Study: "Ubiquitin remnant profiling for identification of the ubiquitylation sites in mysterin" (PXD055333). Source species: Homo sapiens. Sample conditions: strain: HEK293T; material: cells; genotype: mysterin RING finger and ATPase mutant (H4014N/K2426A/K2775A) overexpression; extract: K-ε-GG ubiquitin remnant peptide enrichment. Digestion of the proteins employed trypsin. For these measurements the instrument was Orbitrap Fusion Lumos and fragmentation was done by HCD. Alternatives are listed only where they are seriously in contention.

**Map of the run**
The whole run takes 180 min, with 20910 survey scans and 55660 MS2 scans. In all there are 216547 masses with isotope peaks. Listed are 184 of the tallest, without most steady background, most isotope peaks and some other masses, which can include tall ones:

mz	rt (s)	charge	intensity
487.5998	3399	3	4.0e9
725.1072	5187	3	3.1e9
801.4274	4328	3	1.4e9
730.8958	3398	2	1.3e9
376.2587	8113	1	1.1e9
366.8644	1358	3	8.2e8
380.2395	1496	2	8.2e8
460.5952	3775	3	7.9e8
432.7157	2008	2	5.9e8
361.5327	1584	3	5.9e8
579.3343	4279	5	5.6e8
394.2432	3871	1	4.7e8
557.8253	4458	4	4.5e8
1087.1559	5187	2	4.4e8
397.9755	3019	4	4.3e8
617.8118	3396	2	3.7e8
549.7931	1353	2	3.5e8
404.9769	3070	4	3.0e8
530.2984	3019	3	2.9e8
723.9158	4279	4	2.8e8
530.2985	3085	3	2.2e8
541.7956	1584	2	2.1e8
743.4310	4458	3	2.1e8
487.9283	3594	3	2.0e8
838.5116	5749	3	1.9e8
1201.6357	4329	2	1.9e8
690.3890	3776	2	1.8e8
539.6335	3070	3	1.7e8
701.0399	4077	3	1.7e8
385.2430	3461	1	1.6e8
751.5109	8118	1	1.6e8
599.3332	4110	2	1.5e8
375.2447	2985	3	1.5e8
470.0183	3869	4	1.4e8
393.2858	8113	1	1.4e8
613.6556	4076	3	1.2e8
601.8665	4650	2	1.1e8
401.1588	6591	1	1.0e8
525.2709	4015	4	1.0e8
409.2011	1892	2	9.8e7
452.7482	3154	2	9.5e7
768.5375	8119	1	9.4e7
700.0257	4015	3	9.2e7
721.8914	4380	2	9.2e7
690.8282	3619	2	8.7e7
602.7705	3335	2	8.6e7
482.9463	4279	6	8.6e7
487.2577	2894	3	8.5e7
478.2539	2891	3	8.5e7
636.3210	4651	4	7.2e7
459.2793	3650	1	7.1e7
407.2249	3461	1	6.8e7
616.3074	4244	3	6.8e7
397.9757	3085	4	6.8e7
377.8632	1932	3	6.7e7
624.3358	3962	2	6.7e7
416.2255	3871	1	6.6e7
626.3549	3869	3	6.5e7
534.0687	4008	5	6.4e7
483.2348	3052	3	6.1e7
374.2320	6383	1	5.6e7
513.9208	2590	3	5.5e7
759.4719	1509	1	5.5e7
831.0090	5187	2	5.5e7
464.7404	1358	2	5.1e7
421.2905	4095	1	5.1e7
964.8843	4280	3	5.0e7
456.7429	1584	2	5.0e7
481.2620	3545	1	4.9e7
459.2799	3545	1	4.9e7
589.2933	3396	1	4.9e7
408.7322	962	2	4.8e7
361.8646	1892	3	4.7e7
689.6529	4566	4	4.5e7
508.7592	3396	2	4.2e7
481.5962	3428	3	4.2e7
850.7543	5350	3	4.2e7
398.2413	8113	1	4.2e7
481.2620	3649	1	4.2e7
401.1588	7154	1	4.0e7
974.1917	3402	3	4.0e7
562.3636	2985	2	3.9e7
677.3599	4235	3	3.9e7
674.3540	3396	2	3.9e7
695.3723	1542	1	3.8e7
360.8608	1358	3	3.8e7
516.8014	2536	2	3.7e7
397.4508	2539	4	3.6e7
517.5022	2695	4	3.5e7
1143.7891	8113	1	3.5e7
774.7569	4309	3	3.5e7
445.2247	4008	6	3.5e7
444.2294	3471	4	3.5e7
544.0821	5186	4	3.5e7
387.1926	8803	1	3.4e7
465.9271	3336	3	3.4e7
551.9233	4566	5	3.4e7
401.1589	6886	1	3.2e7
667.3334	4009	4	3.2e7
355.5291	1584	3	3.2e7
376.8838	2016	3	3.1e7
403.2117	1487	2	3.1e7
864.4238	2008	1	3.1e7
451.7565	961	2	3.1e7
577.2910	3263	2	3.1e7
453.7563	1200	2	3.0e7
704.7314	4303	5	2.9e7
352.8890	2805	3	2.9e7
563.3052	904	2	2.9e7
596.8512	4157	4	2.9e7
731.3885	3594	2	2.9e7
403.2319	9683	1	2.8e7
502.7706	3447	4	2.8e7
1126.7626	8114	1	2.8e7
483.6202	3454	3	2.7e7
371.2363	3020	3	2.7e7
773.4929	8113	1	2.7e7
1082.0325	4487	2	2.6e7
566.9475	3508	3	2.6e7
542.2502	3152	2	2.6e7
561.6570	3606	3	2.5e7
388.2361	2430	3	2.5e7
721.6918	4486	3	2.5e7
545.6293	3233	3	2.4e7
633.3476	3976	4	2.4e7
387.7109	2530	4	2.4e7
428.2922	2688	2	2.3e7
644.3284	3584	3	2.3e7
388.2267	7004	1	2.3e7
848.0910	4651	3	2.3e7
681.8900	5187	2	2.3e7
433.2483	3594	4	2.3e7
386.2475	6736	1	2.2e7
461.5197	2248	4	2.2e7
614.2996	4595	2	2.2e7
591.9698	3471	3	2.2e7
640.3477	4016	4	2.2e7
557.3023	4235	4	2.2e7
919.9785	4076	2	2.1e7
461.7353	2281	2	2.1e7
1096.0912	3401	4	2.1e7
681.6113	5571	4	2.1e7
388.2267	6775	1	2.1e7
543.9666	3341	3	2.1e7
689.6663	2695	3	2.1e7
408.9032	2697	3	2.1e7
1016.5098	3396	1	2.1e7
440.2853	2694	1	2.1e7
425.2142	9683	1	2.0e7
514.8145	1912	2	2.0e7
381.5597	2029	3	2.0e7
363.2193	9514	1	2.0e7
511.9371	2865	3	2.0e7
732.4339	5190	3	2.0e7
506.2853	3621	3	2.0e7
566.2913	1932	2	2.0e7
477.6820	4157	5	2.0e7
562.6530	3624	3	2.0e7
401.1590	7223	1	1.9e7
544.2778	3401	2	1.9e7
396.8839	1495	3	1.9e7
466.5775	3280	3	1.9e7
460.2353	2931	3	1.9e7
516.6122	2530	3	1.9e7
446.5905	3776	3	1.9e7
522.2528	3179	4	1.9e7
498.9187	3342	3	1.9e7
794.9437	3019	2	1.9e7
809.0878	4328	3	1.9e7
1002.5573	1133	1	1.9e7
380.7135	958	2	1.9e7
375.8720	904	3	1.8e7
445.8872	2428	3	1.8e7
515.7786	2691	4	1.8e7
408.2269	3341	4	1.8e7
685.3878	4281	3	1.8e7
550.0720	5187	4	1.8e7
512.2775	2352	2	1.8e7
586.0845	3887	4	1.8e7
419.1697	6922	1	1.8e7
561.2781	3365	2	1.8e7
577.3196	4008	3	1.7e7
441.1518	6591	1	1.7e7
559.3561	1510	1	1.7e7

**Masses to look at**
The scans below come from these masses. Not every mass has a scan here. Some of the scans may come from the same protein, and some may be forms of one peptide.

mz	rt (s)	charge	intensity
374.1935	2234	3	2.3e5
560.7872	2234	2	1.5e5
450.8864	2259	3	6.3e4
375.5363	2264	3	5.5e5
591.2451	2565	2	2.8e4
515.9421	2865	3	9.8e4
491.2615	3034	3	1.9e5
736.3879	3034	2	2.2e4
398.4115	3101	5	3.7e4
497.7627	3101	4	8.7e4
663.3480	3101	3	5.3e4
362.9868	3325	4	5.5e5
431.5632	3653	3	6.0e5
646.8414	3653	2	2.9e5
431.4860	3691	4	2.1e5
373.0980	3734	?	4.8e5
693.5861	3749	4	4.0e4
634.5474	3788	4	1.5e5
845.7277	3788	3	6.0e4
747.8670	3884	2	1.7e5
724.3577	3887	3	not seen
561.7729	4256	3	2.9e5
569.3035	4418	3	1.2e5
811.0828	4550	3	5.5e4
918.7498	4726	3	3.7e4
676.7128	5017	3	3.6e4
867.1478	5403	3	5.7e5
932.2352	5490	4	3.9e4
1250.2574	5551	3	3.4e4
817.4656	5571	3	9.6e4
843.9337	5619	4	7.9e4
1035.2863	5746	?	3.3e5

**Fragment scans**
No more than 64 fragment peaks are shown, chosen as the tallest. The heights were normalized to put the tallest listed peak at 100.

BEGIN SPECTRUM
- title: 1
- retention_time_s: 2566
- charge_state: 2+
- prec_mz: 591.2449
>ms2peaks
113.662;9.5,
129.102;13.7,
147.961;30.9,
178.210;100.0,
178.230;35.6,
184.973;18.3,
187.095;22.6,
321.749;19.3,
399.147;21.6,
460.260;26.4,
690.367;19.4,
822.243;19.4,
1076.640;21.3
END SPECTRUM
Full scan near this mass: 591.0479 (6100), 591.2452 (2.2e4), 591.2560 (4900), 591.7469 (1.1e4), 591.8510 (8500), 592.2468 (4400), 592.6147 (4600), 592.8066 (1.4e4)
Suggested sequence: (+42.01)-C(+57.02)C(+57.02)EK(+114.04)WSR (prob. 60%); or something else (prob. 40%)
Protein: Trimethylguanosine synthase (TGS1, Q96RS0), if the peptide is right
Peak annotations:
y4: 690.367

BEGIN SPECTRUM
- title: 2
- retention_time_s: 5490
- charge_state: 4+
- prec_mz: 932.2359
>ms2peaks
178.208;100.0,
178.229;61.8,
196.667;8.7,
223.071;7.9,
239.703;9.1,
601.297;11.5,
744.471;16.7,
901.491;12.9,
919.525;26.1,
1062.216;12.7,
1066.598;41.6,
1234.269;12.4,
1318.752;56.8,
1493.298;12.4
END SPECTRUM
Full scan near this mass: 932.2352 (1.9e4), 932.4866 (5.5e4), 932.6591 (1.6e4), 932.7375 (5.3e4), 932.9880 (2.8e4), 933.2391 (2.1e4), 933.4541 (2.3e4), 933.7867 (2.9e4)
Suggested sequence: KLVQTYSVFPNQDEMSDVVVQPYNSLLTLK(+114.04)R (prob. 60%); or something else (prob. 40%)
Protein: Tubulin gamma-1 chain (TUBG1, P23258), if the peptide is right
Peak annotations:
y5: 744.471
y10: 1318.752
b8: 919.525
b9: 1066.598

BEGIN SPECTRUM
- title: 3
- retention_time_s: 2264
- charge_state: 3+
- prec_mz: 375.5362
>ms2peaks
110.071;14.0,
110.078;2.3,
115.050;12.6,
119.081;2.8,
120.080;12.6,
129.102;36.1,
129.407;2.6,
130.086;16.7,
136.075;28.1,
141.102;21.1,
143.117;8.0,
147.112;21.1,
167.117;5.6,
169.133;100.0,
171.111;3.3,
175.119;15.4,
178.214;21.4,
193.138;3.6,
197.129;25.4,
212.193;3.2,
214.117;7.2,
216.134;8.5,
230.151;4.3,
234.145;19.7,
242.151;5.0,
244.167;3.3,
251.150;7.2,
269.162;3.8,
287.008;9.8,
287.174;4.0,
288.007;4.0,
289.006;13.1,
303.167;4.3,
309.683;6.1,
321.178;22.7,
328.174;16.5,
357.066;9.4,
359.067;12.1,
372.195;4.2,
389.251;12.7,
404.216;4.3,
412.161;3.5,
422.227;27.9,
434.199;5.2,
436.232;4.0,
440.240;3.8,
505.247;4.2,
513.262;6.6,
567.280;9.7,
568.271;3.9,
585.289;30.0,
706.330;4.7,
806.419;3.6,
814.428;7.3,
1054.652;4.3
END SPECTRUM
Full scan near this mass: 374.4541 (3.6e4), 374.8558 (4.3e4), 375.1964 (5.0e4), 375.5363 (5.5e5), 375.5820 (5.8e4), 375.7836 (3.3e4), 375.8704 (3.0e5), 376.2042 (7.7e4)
Suggested sequence: no confident match

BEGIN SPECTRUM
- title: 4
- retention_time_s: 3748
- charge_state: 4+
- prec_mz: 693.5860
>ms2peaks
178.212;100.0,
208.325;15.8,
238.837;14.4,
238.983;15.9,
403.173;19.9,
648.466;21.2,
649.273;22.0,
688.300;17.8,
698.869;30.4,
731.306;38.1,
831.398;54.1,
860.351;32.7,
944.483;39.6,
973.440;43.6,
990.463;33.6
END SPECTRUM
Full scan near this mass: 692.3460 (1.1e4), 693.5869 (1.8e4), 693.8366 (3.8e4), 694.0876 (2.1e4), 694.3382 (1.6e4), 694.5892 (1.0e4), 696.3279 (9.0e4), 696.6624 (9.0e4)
Suggested sequence: REDSGWELK(+114.04)C(+57.02)PGAAGVLGPHTEYK (prob. 90%)
Protein: Thiamine-triphosphatase (THTPA, Q9BU02)
Peak annotations:
y7: 831.398
y8: 944.483
y14(2+): 698.869
b6: 731.306
b7: 860.351
b8: 973.440
b10(2+): 688.300
b18-18(2+): 990.463
int K(+114.04)C(+57.02): 403.173

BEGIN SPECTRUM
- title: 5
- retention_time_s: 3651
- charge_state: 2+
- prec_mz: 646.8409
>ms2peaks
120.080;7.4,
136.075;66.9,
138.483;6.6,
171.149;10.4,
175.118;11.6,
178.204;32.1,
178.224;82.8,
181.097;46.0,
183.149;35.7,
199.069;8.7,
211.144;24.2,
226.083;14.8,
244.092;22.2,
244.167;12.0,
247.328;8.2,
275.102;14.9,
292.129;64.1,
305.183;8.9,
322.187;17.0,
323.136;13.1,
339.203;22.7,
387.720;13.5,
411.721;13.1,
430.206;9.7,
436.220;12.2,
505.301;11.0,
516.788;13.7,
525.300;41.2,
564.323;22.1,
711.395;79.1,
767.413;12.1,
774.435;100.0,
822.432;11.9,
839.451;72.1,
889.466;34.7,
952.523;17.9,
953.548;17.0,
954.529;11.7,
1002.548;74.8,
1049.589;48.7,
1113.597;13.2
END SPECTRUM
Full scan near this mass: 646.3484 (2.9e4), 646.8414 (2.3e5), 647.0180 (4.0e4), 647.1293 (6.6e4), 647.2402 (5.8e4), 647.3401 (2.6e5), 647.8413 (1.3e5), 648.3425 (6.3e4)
Suggested sequence: ENPLQFK(+114.04)FR (prob. 99%)
Protein: Ezrin (EZR, P15311) (or a close relative)
Peak annotations:
y1: 175.118
y2: 322.187
y3: 564.323
y4: 711.395
y5: 839.451
y6: 952.523
y7: 1049.589
y7(2+): 525.300
b2: 244.092
y5-17: 822.432
y5-17(2+): 411.721
y7-17(2+): 516.788
b2-18: 226.083
b3-18: 323.136
b4-18: 436.220
int PLQ: 339.203
Imm-F: 120.080

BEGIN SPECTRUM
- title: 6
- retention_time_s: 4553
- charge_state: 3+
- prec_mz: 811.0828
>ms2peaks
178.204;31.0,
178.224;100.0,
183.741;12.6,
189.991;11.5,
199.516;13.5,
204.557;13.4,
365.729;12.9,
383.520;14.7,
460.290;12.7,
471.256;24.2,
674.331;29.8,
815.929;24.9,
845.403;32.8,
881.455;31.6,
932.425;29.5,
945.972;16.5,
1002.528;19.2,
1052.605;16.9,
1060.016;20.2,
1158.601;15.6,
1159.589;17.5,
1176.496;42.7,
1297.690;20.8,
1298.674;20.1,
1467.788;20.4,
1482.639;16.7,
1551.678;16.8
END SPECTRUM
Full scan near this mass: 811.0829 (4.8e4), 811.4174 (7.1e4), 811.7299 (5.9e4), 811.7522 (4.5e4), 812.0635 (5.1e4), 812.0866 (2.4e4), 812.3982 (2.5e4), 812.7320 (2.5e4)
Suggested sequence: IAQDLEMYGINYFEIKNK(+114.04)K (prob. 30%); or IAQDLEMYGINYFEIKNKK(+114.04) (prob. 30%); or IAQDLEMYGINYFEIK(+114.04)NKK (prob. 30%)
Protein: Ezrin (EZR, P15311)
Peak annotations for the leading candidate:
y9: 1297.690
y11: 1467.788
y12(2+): 815.929
y13(2+): 881.455
y14(2+): 945.972
y15(2+): 1002.528
y16(2+): 1060.016
y18(2+): 1159.589

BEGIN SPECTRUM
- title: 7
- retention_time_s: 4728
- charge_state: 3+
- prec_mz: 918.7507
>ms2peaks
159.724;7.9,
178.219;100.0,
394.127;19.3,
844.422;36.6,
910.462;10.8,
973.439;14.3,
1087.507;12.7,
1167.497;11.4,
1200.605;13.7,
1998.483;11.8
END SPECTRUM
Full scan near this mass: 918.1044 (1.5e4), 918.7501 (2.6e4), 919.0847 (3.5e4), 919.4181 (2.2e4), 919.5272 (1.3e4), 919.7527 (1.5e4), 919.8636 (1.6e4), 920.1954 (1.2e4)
Suggested sequence: YDDMAAAMK(+114.04)NVTELNEPLSNEER (prob. 60%); or something else (prob. 40%)
Protein: 14-3-3 protein gamma (YWHAG, P61981), if the peptide is right
Peak annotations:
y7: 844.422
y9: 1087.507
y10: 1200.605
b3: 394.127

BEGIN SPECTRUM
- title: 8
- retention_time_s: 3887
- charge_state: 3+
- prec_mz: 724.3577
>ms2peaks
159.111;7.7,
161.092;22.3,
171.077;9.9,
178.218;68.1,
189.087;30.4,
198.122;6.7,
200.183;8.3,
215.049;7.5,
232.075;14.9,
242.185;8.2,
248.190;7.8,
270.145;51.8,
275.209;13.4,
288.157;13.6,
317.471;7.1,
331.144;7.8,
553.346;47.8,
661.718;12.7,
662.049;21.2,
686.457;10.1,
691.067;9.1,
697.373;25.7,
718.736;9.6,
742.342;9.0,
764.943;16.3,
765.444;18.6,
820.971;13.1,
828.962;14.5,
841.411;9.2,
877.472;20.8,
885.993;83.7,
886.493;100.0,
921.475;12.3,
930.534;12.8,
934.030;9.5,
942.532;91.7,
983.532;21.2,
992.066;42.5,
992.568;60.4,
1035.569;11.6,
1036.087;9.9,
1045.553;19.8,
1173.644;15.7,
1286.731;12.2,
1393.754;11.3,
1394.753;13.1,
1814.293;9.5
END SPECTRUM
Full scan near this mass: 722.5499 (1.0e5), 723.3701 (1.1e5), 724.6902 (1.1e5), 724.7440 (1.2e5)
Suggested sequence: AC(+57.02)VFGNEPK(+114.04)ASDEVPLAPR (prob. 90%)
Protein: Adenosine 3'-phospho 5'-phosphosulfate transporter 1 (SLC35B2, Q8TB61)
Peak annotations:
y5: 553.346
y9: 983.532
y12: 1393.754
y12(2+): 697.373
b2: 232.075
b3: 331.144
y12 isotope: 1394.753

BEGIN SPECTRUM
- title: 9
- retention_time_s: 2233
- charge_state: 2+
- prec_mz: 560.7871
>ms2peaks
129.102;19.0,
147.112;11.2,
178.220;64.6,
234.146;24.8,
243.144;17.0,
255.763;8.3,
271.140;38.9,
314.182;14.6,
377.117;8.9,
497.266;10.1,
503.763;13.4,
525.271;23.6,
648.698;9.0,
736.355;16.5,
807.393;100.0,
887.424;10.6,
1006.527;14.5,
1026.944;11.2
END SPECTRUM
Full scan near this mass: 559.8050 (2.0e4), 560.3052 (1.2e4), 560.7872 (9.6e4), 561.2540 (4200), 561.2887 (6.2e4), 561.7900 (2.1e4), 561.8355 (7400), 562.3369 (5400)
Suggested sequence: AK(+114.04)AEEMLSK (prob. 99%)
Protein: Growth factor receptor-bound protein 2 (GRB2, P62993)
Peak annotations:
y1: 147.112
y2: 234.146
y6: 736.355
y7: 807.393
y8(2+): 525.271
b2: 314.182
b7: 887.424
y1-18: 129.102

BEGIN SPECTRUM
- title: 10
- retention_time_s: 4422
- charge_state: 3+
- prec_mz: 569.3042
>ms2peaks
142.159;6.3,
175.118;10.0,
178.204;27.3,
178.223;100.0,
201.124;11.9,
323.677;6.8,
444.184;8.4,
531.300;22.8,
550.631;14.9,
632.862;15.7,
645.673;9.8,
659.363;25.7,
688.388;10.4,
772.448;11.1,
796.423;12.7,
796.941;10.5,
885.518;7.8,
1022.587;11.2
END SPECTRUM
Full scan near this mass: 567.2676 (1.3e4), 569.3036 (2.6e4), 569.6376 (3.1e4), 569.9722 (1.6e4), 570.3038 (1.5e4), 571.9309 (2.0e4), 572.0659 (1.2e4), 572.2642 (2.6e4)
Suggested sequence: (-17.03)-QAMQK(+114.04)HLLQGWLR (prob. 99%)
Protein: Condensin complex subunit 3 (NCAPG, Q9BPX3)
Peak annotations:
y1: 175.118
y4: 531.300
y5: 659.363
y6: 772.448
y7: 885.518
y8: 1022.587
y9(2+): 632.862
y10-17(2+): 688.388

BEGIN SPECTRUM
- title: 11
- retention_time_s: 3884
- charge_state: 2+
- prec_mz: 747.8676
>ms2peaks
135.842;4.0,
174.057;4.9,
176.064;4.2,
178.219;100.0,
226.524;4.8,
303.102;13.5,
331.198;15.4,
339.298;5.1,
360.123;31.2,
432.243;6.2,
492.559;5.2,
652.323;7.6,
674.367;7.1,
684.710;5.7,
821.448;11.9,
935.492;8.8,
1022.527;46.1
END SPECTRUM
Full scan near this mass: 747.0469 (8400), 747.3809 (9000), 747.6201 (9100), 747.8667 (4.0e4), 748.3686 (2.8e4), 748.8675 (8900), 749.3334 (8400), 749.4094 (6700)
Suggested sequence: (+42.01)-MEGISNFK(+114.04)TPSK (prob. 99%)
Protein: Lymphokine-activated killer T-cell-originated protein kinase (PBK, Q96KB5)
Peak annotations:
y3: 331.198
y4: 432.243
y6: 821.448
y7: 935.492
y8: 1022.527
b1: 174.057
b2: 303.102
b3: 360.123
y11-18(2+): 652.323

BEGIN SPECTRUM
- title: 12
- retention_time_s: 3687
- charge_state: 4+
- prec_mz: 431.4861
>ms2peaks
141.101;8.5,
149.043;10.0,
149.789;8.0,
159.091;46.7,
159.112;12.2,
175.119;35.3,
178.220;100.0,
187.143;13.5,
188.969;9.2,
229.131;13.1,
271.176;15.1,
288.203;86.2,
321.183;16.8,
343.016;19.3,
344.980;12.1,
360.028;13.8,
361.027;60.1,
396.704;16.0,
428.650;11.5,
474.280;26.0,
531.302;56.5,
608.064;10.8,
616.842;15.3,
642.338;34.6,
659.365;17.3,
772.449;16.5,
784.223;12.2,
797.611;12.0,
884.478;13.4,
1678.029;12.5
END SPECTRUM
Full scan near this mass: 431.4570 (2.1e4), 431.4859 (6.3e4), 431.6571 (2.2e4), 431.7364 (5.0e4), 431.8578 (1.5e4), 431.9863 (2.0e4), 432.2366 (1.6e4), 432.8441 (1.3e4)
Relative to scan 10, this peptide measures about 17.02 Da heavier. Shared peaks include that scan's y1, y4, y5 and y6.
Suggested sequence: QAMQK(+114.04)HLLQGWLR (prob. 99%)
Protein: Condensin complex subunit 3 (NCAPG, Q9BPX3)
Peak annotations:
y1: 175.119
y2: 288.203
y3: 474.280
y4: 531.302
y5: 659.365
y6: 772.449
y2-17: 271.176
y3-17(2+): 229.131
y5-17: 642.338
Imm-W: 159.091

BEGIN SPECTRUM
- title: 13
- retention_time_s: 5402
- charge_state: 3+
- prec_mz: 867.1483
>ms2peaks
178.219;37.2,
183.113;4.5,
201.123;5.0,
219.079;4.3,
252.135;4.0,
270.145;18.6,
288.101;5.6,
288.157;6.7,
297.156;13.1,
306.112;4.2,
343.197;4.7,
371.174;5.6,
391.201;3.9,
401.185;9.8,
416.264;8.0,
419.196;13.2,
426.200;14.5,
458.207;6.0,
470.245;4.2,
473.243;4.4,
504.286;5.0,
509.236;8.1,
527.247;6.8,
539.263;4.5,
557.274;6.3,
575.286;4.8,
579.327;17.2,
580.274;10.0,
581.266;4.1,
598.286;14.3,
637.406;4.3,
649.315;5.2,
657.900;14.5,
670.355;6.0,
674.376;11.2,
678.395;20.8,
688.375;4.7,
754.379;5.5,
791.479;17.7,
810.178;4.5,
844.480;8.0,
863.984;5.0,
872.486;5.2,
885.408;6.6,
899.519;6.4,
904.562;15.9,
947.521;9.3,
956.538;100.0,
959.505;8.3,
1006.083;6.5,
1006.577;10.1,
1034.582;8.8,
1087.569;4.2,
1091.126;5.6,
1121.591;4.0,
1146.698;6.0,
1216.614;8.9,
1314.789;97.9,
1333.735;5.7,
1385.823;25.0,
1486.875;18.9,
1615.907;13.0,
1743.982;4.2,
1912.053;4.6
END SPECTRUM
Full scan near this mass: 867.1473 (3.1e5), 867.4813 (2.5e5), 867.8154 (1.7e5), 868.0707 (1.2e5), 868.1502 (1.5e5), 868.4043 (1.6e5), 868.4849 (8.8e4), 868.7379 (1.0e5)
Suggested sequence: LSSMLGVPAQETAPAK(+114.04)LIVYLQR (prob. 99%)
Protein: Thiamine-triphosphatase (THTPA, Q9BU02)
Peak annotations:
y3: 416.264
y4: 579.327
y5: 678.395
y6: 791.479
y7: 904.562
y8: 1146.698
y10: 1314.789
y10(2+): 657.900
y11: 1385.823
y12: 1486.875
y13: 1615.907
y14: 1743.982
y14(2+): 872.486
y16: 1912.053
y16(2+): 956.538
y17(2+): 1006.083
y18(2+): 1034.582
y19(2+): 1091.126
b2: 201.123
b3: 288.157
b4: 419.196
b7: 688.375
y14-17(2+): 863.984
y16-18(2+): 947.521
b2-18: 183.113
b3-18: 270.145
b4-18: 401.185
b7-18: 670.355
a4: 391.201
int SM: 219.079
int SSM-18: 288.101
int PAQ: 297.156
int SSM: 306.112
int PAQE: 426.200
int VYLQ: 504.286
int PAQET: 527.247
int PAQETA: 598.286
int PAK(+114.04)LI: 637.406
y17(2+) isotope: 1006.577

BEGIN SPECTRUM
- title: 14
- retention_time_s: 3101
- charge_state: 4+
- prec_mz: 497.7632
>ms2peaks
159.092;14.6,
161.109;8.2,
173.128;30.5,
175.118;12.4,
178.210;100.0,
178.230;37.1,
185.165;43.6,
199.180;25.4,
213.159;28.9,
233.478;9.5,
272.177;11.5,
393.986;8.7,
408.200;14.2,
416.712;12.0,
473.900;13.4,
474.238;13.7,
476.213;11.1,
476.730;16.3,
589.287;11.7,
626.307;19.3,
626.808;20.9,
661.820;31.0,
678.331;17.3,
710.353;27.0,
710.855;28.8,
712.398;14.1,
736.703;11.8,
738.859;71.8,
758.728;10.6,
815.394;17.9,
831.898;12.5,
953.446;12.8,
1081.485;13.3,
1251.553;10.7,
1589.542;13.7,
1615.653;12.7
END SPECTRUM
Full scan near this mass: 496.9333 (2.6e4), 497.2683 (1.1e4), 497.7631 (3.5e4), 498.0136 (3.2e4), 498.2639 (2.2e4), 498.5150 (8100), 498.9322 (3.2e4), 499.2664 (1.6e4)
Suggested sequence: VLLWGPAAVEHHK(+114.04)TC(+57.02)R (prob. 99%)
Protein: Nucleolar pre-ribosomal-associated protein 1 (URB1, O60287)
Peak annotations:
y1: 175.118
y4: 678.331
y5: 815.394
y5(2+): 408.200
y6(2+): 476.730
y7: 1081.485
y9(2+): 626.307
y10(2+): 661.820
y11(2+): 710.353
y11(3+): 473.900
y12(2+): 738.859
y13(2+): 831.898
b2: 213.159
a2: 185.165
Imm-W: 159.092
y11(3+) isotope: 474.238
y9(2+) isotope: 626.808
y11(2+) isotope: 710.855

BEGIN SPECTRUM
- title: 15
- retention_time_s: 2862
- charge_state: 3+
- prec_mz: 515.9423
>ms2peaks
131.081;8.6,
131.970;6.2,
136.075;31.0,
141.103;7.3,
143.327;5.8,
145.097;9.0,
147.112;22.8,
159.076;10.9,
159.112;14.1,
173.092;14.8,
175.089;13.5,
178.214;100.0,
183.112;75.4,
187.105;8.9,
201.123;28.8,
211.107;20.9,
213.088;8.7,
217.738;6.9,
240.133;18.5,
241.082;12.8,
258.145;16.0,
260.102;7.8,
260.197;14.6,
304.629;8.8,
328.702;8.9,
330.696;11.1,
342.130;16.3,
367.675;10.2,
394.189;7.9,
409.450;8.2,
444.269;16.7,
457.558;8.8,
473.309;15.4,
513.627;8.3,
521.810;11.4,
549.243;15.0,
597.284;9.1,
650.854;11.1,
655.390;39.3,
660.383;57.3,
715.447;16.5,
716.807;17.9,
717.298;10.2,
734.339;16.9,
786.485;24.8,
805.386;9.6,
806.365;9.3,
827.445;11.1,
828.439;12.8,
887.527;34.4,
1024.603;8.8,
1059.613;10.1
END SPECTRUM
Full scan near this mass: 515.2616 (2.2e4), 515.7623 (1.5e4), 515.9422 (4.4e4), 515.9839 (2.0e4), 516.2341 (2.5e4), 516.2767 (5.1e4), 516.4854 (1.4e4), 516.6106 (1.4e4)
Suggested sequence: EVEETATAK(+114.04)NVLK (prob. 99%)
Protein: Condensin complex subunit 3 (NCAPG, Q9BPX3)
Peak annotations:
y1: 147.112
y2: 260.197
y4: 473.309
y5: 715.447
y6: 786.485
y7: 887.527
y7(2+): 444.269
y9: 1059.613
b2-18: 211.107
a2: 201.123

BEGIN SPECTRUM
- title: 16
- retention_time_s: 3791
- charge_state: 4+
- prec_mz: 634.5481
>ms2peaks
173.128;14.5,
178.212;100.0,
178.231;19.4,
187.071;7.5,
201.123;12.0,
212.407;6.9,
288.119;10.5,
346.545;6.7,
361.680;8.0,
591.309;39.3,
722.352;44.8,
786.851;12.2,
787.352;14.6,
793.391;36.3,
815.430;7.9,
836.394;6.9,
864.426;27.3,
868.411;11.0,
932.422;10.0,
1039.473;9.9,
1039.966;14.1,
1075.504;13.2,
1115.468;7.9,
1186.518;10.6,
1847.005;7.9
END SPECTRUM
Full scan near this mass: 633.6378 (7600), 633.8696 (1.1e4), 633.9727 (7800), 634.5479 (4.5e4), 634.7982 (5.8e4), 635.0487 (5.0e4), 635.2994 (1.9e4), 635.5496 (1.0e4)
Suggested sequence: VTGEADVEFATHEDAVAAMSK(+114.04)DK (prob. 90%)
Protein: Heterogeneous nuclear ribonucleoprotein H (HNRNPH1, P31943)
Peak annotations:
y4: 591.309
y5: 722.352
y5(2+): 361.680
y6: 793.391
y7: 864.426
y16(2+): 932.422
y18(2+): 1039.473
b2: 201.123
b15(2+): 786.851
b16(2+): 836.394
b22-17(2+): 1186.518
a2: 173.128
int GE: 187.071
int TGE: 288.119
b15(2+) isotope: 787.352
y18(2+) isotope: 1039.966

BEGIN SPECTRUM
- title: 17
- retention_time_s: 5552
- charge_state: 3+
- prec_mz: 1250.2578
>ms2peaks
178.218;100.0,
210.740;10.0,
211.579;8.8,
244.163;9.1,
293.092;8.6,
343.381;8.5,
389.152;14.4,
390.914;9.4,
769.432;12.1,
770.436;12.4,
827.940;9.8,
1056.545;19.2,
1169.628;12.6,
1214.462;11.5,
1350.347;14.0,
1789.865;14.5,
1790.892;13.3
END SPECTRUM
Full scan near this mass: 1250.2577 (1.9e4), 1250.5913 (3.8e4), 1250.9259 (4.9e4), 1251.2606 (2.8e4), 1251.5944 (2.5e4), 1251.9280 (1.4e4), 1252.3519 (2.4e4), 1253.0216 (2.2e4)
Suggested sequence: IC(+57.02)DVGVSLPLDENMTVTDPEAC(+57.02)YIGTEPWK(+114.04)PK (prob. 60%); or something else (prob. 40%)
Protein: Lymphokine-activated killer T-cell-originated protein kinase (PBK, Q96KB5), if the peptide is right
Peak annotations:
y2: 244.163
y5: 769.432
y8: 1056.545
y9: 1169.628
y14: 1789.865
b3: 389.152

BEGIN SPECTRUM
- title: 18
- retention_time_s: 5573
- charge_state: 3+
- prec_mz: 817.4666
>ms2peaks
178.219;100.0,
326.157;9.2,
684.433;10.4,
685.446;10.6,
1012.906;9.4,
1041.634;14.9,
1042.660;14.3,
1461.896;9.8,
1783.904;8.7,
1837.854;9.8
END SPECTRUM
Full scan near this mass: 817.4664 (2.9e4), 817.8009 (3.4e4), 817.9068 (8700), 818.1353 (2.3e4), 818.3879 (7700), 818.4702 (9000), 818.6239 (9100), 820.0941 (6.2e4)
Suggested sequence: NILSSQSMQPPIIPLFPVVK(+114.04)K (prob. 55%); or NILSSQSMQPPIIPLFPVVKK(+114.04) (prob. 5%); or something else (prob. 40%)
Protein: Rap guanine nucleotide exchange factor 6 (RAPGEF6, Q8TEU7), if the peptide is right
Peak annotations for the leading candidate:
y5: 684.433
y8: 1041.634
y12: 1461.896

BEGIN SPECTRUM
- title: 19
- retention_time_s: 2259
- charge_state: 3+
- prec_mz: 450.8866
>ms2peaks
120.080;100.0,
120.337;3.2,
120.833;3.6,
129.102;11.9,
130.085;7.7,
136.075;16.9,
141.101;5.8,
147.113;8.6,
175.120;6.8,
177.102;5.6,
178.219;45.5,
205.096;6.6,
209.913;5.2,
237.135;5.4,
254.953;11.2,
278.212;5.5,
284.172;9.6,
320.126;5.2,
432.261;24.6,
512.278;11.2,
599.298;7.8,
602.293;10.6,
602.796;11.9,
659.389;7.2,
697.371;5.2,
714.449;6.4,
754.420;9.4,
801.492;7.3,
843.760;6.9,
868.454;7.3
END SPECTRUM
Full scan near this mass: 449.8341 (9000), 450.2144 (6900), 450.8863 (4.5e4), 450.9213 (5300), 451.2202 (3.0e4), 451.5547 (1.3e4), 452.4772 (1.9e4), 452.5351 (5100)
Suggested sequence: FGDYNK(+114.04)EVHK (prob. 99%)
Protein: Ezrin (EZR, P15311)
Peak annotations:
y1: 147.113
y2: 284.172
y4: 512.278
y5: 754.420
y6: 868.454
y9(2+): 602.293
b2: 205.096
b3: 320.126
y1-18: 129.102
y1-17: 130.085
a2: 177.102
int VH: 237.135
Imm-F: 120.080
Imm-Y: 136.075
y9(2+) isotope: 602.796

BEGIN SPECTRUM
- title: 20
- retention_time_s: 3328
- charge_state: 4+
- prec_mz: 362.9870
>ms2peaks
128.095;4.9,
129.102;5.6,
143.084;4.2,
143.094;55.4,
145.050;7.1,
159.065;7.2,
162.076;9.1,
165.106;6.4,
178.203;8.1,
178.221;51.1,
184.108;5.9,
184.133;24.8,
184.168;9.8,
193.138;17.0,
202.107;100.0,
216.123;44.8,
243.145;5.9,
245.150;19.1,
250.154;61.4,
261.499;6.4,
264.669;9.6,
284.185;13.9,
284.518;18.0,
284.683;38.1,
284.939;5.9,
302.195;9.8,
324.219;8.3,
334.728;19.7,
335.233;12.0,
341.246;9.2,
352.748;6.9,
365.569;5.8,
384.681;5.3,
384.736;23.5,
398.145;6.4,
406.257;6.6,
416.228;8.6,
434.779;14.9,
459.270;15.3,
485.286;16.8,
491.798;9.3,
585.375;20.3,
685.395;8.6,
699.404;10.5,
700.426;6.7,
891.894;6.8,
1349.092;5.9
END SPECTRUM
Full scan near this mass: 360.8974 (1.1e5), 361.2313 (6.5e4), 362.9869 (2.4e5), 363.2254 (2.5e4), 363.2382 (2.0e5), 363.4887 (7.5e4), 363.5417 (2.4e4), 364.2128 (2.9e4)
Suggested sequence: unknown

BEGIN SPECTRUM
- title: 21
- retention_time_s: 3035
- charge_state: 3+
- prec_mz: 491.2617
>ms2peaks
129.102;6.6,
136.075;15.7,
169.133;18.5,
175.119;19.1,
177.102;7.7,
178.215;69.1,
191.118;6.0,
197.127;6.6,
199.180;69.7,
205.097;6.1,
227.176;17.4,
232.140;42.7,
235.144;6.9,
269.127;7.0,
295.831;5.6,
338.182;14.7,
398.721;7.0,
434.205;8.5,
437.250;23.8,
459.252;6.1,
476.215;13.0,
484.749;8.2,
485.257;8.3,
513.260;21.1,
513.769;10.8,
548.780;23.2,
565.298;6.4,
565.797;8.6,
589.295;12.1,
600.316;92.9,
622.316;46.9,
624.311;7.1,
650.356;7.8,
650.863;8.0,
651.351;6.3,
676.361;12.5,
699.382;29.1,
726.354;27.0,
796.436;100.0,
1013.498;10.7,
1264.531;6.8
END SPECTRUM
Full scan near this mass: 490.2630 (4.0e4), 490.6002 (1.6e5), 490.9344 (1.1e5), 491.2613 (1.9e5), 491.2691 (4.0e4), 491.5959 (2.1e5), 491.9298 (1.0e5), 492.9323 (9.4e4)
Suggested sequence: FGQTK(+114.04)PVYVYR (prob. 99%)
Protein: Transcriptional regulator ATRX (ATRX, P46100)
Peak annotations:
y1: 175.119
y2: 338.182
y3: 437.250
y4: 600.316
y5: 699.382
y6: 796.436
y6(2+): 398.721
b2: 205.097
b4: 434.205
a2: 177.102
precursor-18(3+): 485.257
int PV-28: 169.133
int PV: 197.127
Imm-Y: 136.075

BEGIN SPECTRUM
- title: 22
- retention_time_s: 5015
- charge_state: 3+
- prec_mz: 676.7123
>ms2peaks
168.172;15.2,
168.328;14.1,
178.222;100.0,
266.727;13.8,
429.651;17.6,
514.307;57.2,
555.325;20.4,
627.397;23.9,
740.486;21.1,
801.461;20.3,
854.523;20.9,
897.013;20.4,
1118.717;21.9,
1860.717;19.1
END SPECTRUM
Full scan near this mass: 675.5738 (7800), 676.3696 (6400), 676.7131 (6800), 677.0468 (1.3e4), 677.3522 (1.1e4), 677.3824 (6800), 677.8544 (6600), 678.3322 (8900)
Suggested sequence: VGSFSQNVELLNLLPK(+114.04)R (prob. 90%)
Protein: Caspase-2 (CASP2, P42575)
Peak annotations:
y3: 514.307
y4: 627.397
y5: 740.486
y6: 854.523

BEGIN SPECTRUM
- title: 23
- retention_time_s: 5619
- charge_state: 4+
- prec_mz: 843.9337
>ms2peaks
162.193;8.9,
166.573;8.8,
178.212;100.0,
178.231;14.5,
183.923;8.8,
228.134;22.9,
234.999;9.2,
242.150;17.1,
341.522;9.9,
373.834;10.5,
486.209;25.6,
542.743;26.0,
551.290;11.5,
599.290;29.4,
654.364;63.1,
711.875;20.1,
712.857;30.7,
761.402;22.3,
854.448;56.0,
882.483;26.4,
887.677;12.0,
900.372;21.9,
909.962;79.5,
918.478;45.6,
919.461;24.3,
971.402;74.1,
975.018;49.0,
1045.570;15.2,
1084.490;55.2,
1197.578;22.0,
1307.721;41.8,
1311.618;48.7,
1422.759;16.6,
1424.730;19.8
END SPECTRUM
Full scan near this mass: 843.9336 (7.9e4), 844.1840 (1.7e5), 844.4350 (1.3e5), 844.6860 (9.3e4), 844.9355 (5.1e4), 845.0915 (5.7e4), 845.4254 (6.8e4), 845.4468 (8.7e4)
Suggested sequence: (-17.03)-QTNHC(+57.02)YIAILNIIQGEVDPTQVHK(+114.04)SLQR (prob. 90%)
Protein: Tubulin gamma-1 chain (TUBG1, P23258) (or a close relative)
Peak annotations:
y6: 882.483
y10: 1307.721
y10(2+): 654.364
y11: 1422.759
y11(2+): 711.875
y12(2+): 761.402
y14(2+): 854.448
y15(2+): 918.478
y16(2+): 975.018
b7: 900.372
b8: 971.402
b8(2+): 486.209
b9: 1084.490
b9(2+): 542.743
b10: 1197.578
b10(2+): 599.290
b11: 1311.618
b12(2+): 712.857
y15-17(2+): 909.962
int LN: 228.134
int IQ: 242.150

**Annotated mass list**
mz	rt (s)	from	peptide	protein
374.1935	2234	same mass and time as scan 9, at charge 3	AK(+114.04)AEEMLSK	GRB2
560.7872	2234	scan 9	AK(+114.04)AEEMLSK	GRB2
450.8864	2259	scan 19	FGDYNK(+114.04)EVHK	EZR
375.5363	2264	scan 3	unknown	-
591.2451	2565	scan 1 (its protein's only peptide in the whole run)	(+42.01)-C(+57.02)C(+57.02)EK(+114.04)WSR (uncertain)	TGS1, if the peptide is right (rests on one peptide)
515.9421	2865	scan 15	EVEETATAK(+114.04)NVLK	NCAPG
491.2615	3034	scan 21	FGQTK(+114.04)PVYVYR	ATRX
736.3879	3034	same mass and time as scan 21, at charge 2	FGQTK(+114.04)PVYVYR	ATRX
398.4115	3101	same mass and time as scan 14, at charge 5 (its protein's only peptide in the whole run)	VLLWGPAAVEHHK(+114.04)TC(+57.02)R	URB1 (rests on one peptide)
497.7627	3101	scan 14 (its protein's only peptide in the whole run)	VLLWGPAAVEHHK(+114.04)TC(+57.02)R	URB1 (rests on one peptide)
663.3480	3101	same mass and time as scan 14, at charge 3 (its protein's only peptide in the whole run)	VLLWGPAAVEHHK(+114.04)TC(+57.02)R	URB1 (rests on one peptide)
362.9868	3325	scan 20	unknown	-
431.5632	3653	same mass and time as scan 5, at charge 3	ENPLQFK(+114.04)FR	EZR (or a close relative)
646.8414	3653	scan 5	ENPLQFK(+114.04)FR	EZR (or a close relative)
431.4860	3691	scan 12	QAMQK(+114.04)HLLQGWLR	NCAPG
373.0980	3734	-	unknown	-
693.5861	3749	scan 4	REDSGWELK(+114.04)C(+57.02)PGAAGVLGPHTEYK	THTPA
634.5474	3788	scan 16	VTGEADVEFATHEDAVAAMSK(+114.04)DK	HNRNPH1
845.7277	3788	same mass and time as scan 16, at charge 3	VTGEADVEFATHEDAVAAMSK(+114.04)DK	HNRNPH1
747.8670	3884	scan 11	(+42.01)-MEGISNFK(+114.04)TPSK	PBK
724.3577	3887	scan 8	AC(+57.02)VFGNEPK(+114.04)ASDEVPLAPR	SLC35B2
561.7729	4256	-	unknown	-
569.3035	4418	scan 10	(-17.03)-QAMQK(+114.04)HLLQGWLR	NCAPG
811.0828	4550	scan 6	IAQDLEMYGINYFEIKNK(+114.04)K (site uncertain)	EZR
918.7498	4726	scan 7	YDDMAAAMK(+114.04)NVTELNEPLSNEER (uncertain)	YWHAG, if the peptide is right
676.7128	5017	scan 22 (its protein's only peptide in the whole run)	VGSFSQNVELLNLLPK(+114.04)R	CASP2 (rests on one peptide)
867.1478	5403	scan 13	LSSMLGVPAQETAPAK(+114.04)LIVYLQR	THTPA
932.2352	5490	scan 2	KLVQTYSVFPNQDEMSDVVVQPYNSLLTLK(+114.04)R (uncertain)	TUBG1, if the peptide is right
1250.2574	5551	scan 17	IC(+57.02)DVGVSLPLDENMTVTDPEAC(+57.02)YIGTEPWK(+114.04)PK (uncertain)	PBK, if the peptide is right
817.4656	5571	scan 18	NILSSQSMQPPIIPLFPVVK(+114.04)K (uncertain)	RAPGEF6, if the peptide is right
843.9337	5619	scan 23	(-17.03)-QTNHC(+57.02)YIAILNIIQGEVDPTQVHK(+114.04)SLQR	TUBG1 (or a close relative)
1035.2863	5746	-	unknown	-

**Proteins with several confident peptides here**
- Scans 4 and 13: 2 peptides of Thiamine-triphosphatase (THTPA, Q9BU02). These scans cover residues 57-80 and 178-200 of its 230 residues.
- Scans 5, 6 and 19: 3 peptides of Ezrin (EZR, P15311). These scans cover residues 73-81, 134-143 and 194-212 of its 586 residues. 1 of the peptides could also come from a close relative.
- Scans 10, 12 and 15: 2 peptides of Condensin complex subunit 3 (NCAPG, Q9BPX3). These scans cover residues 263-275 and 682-694 of its 1015 residues.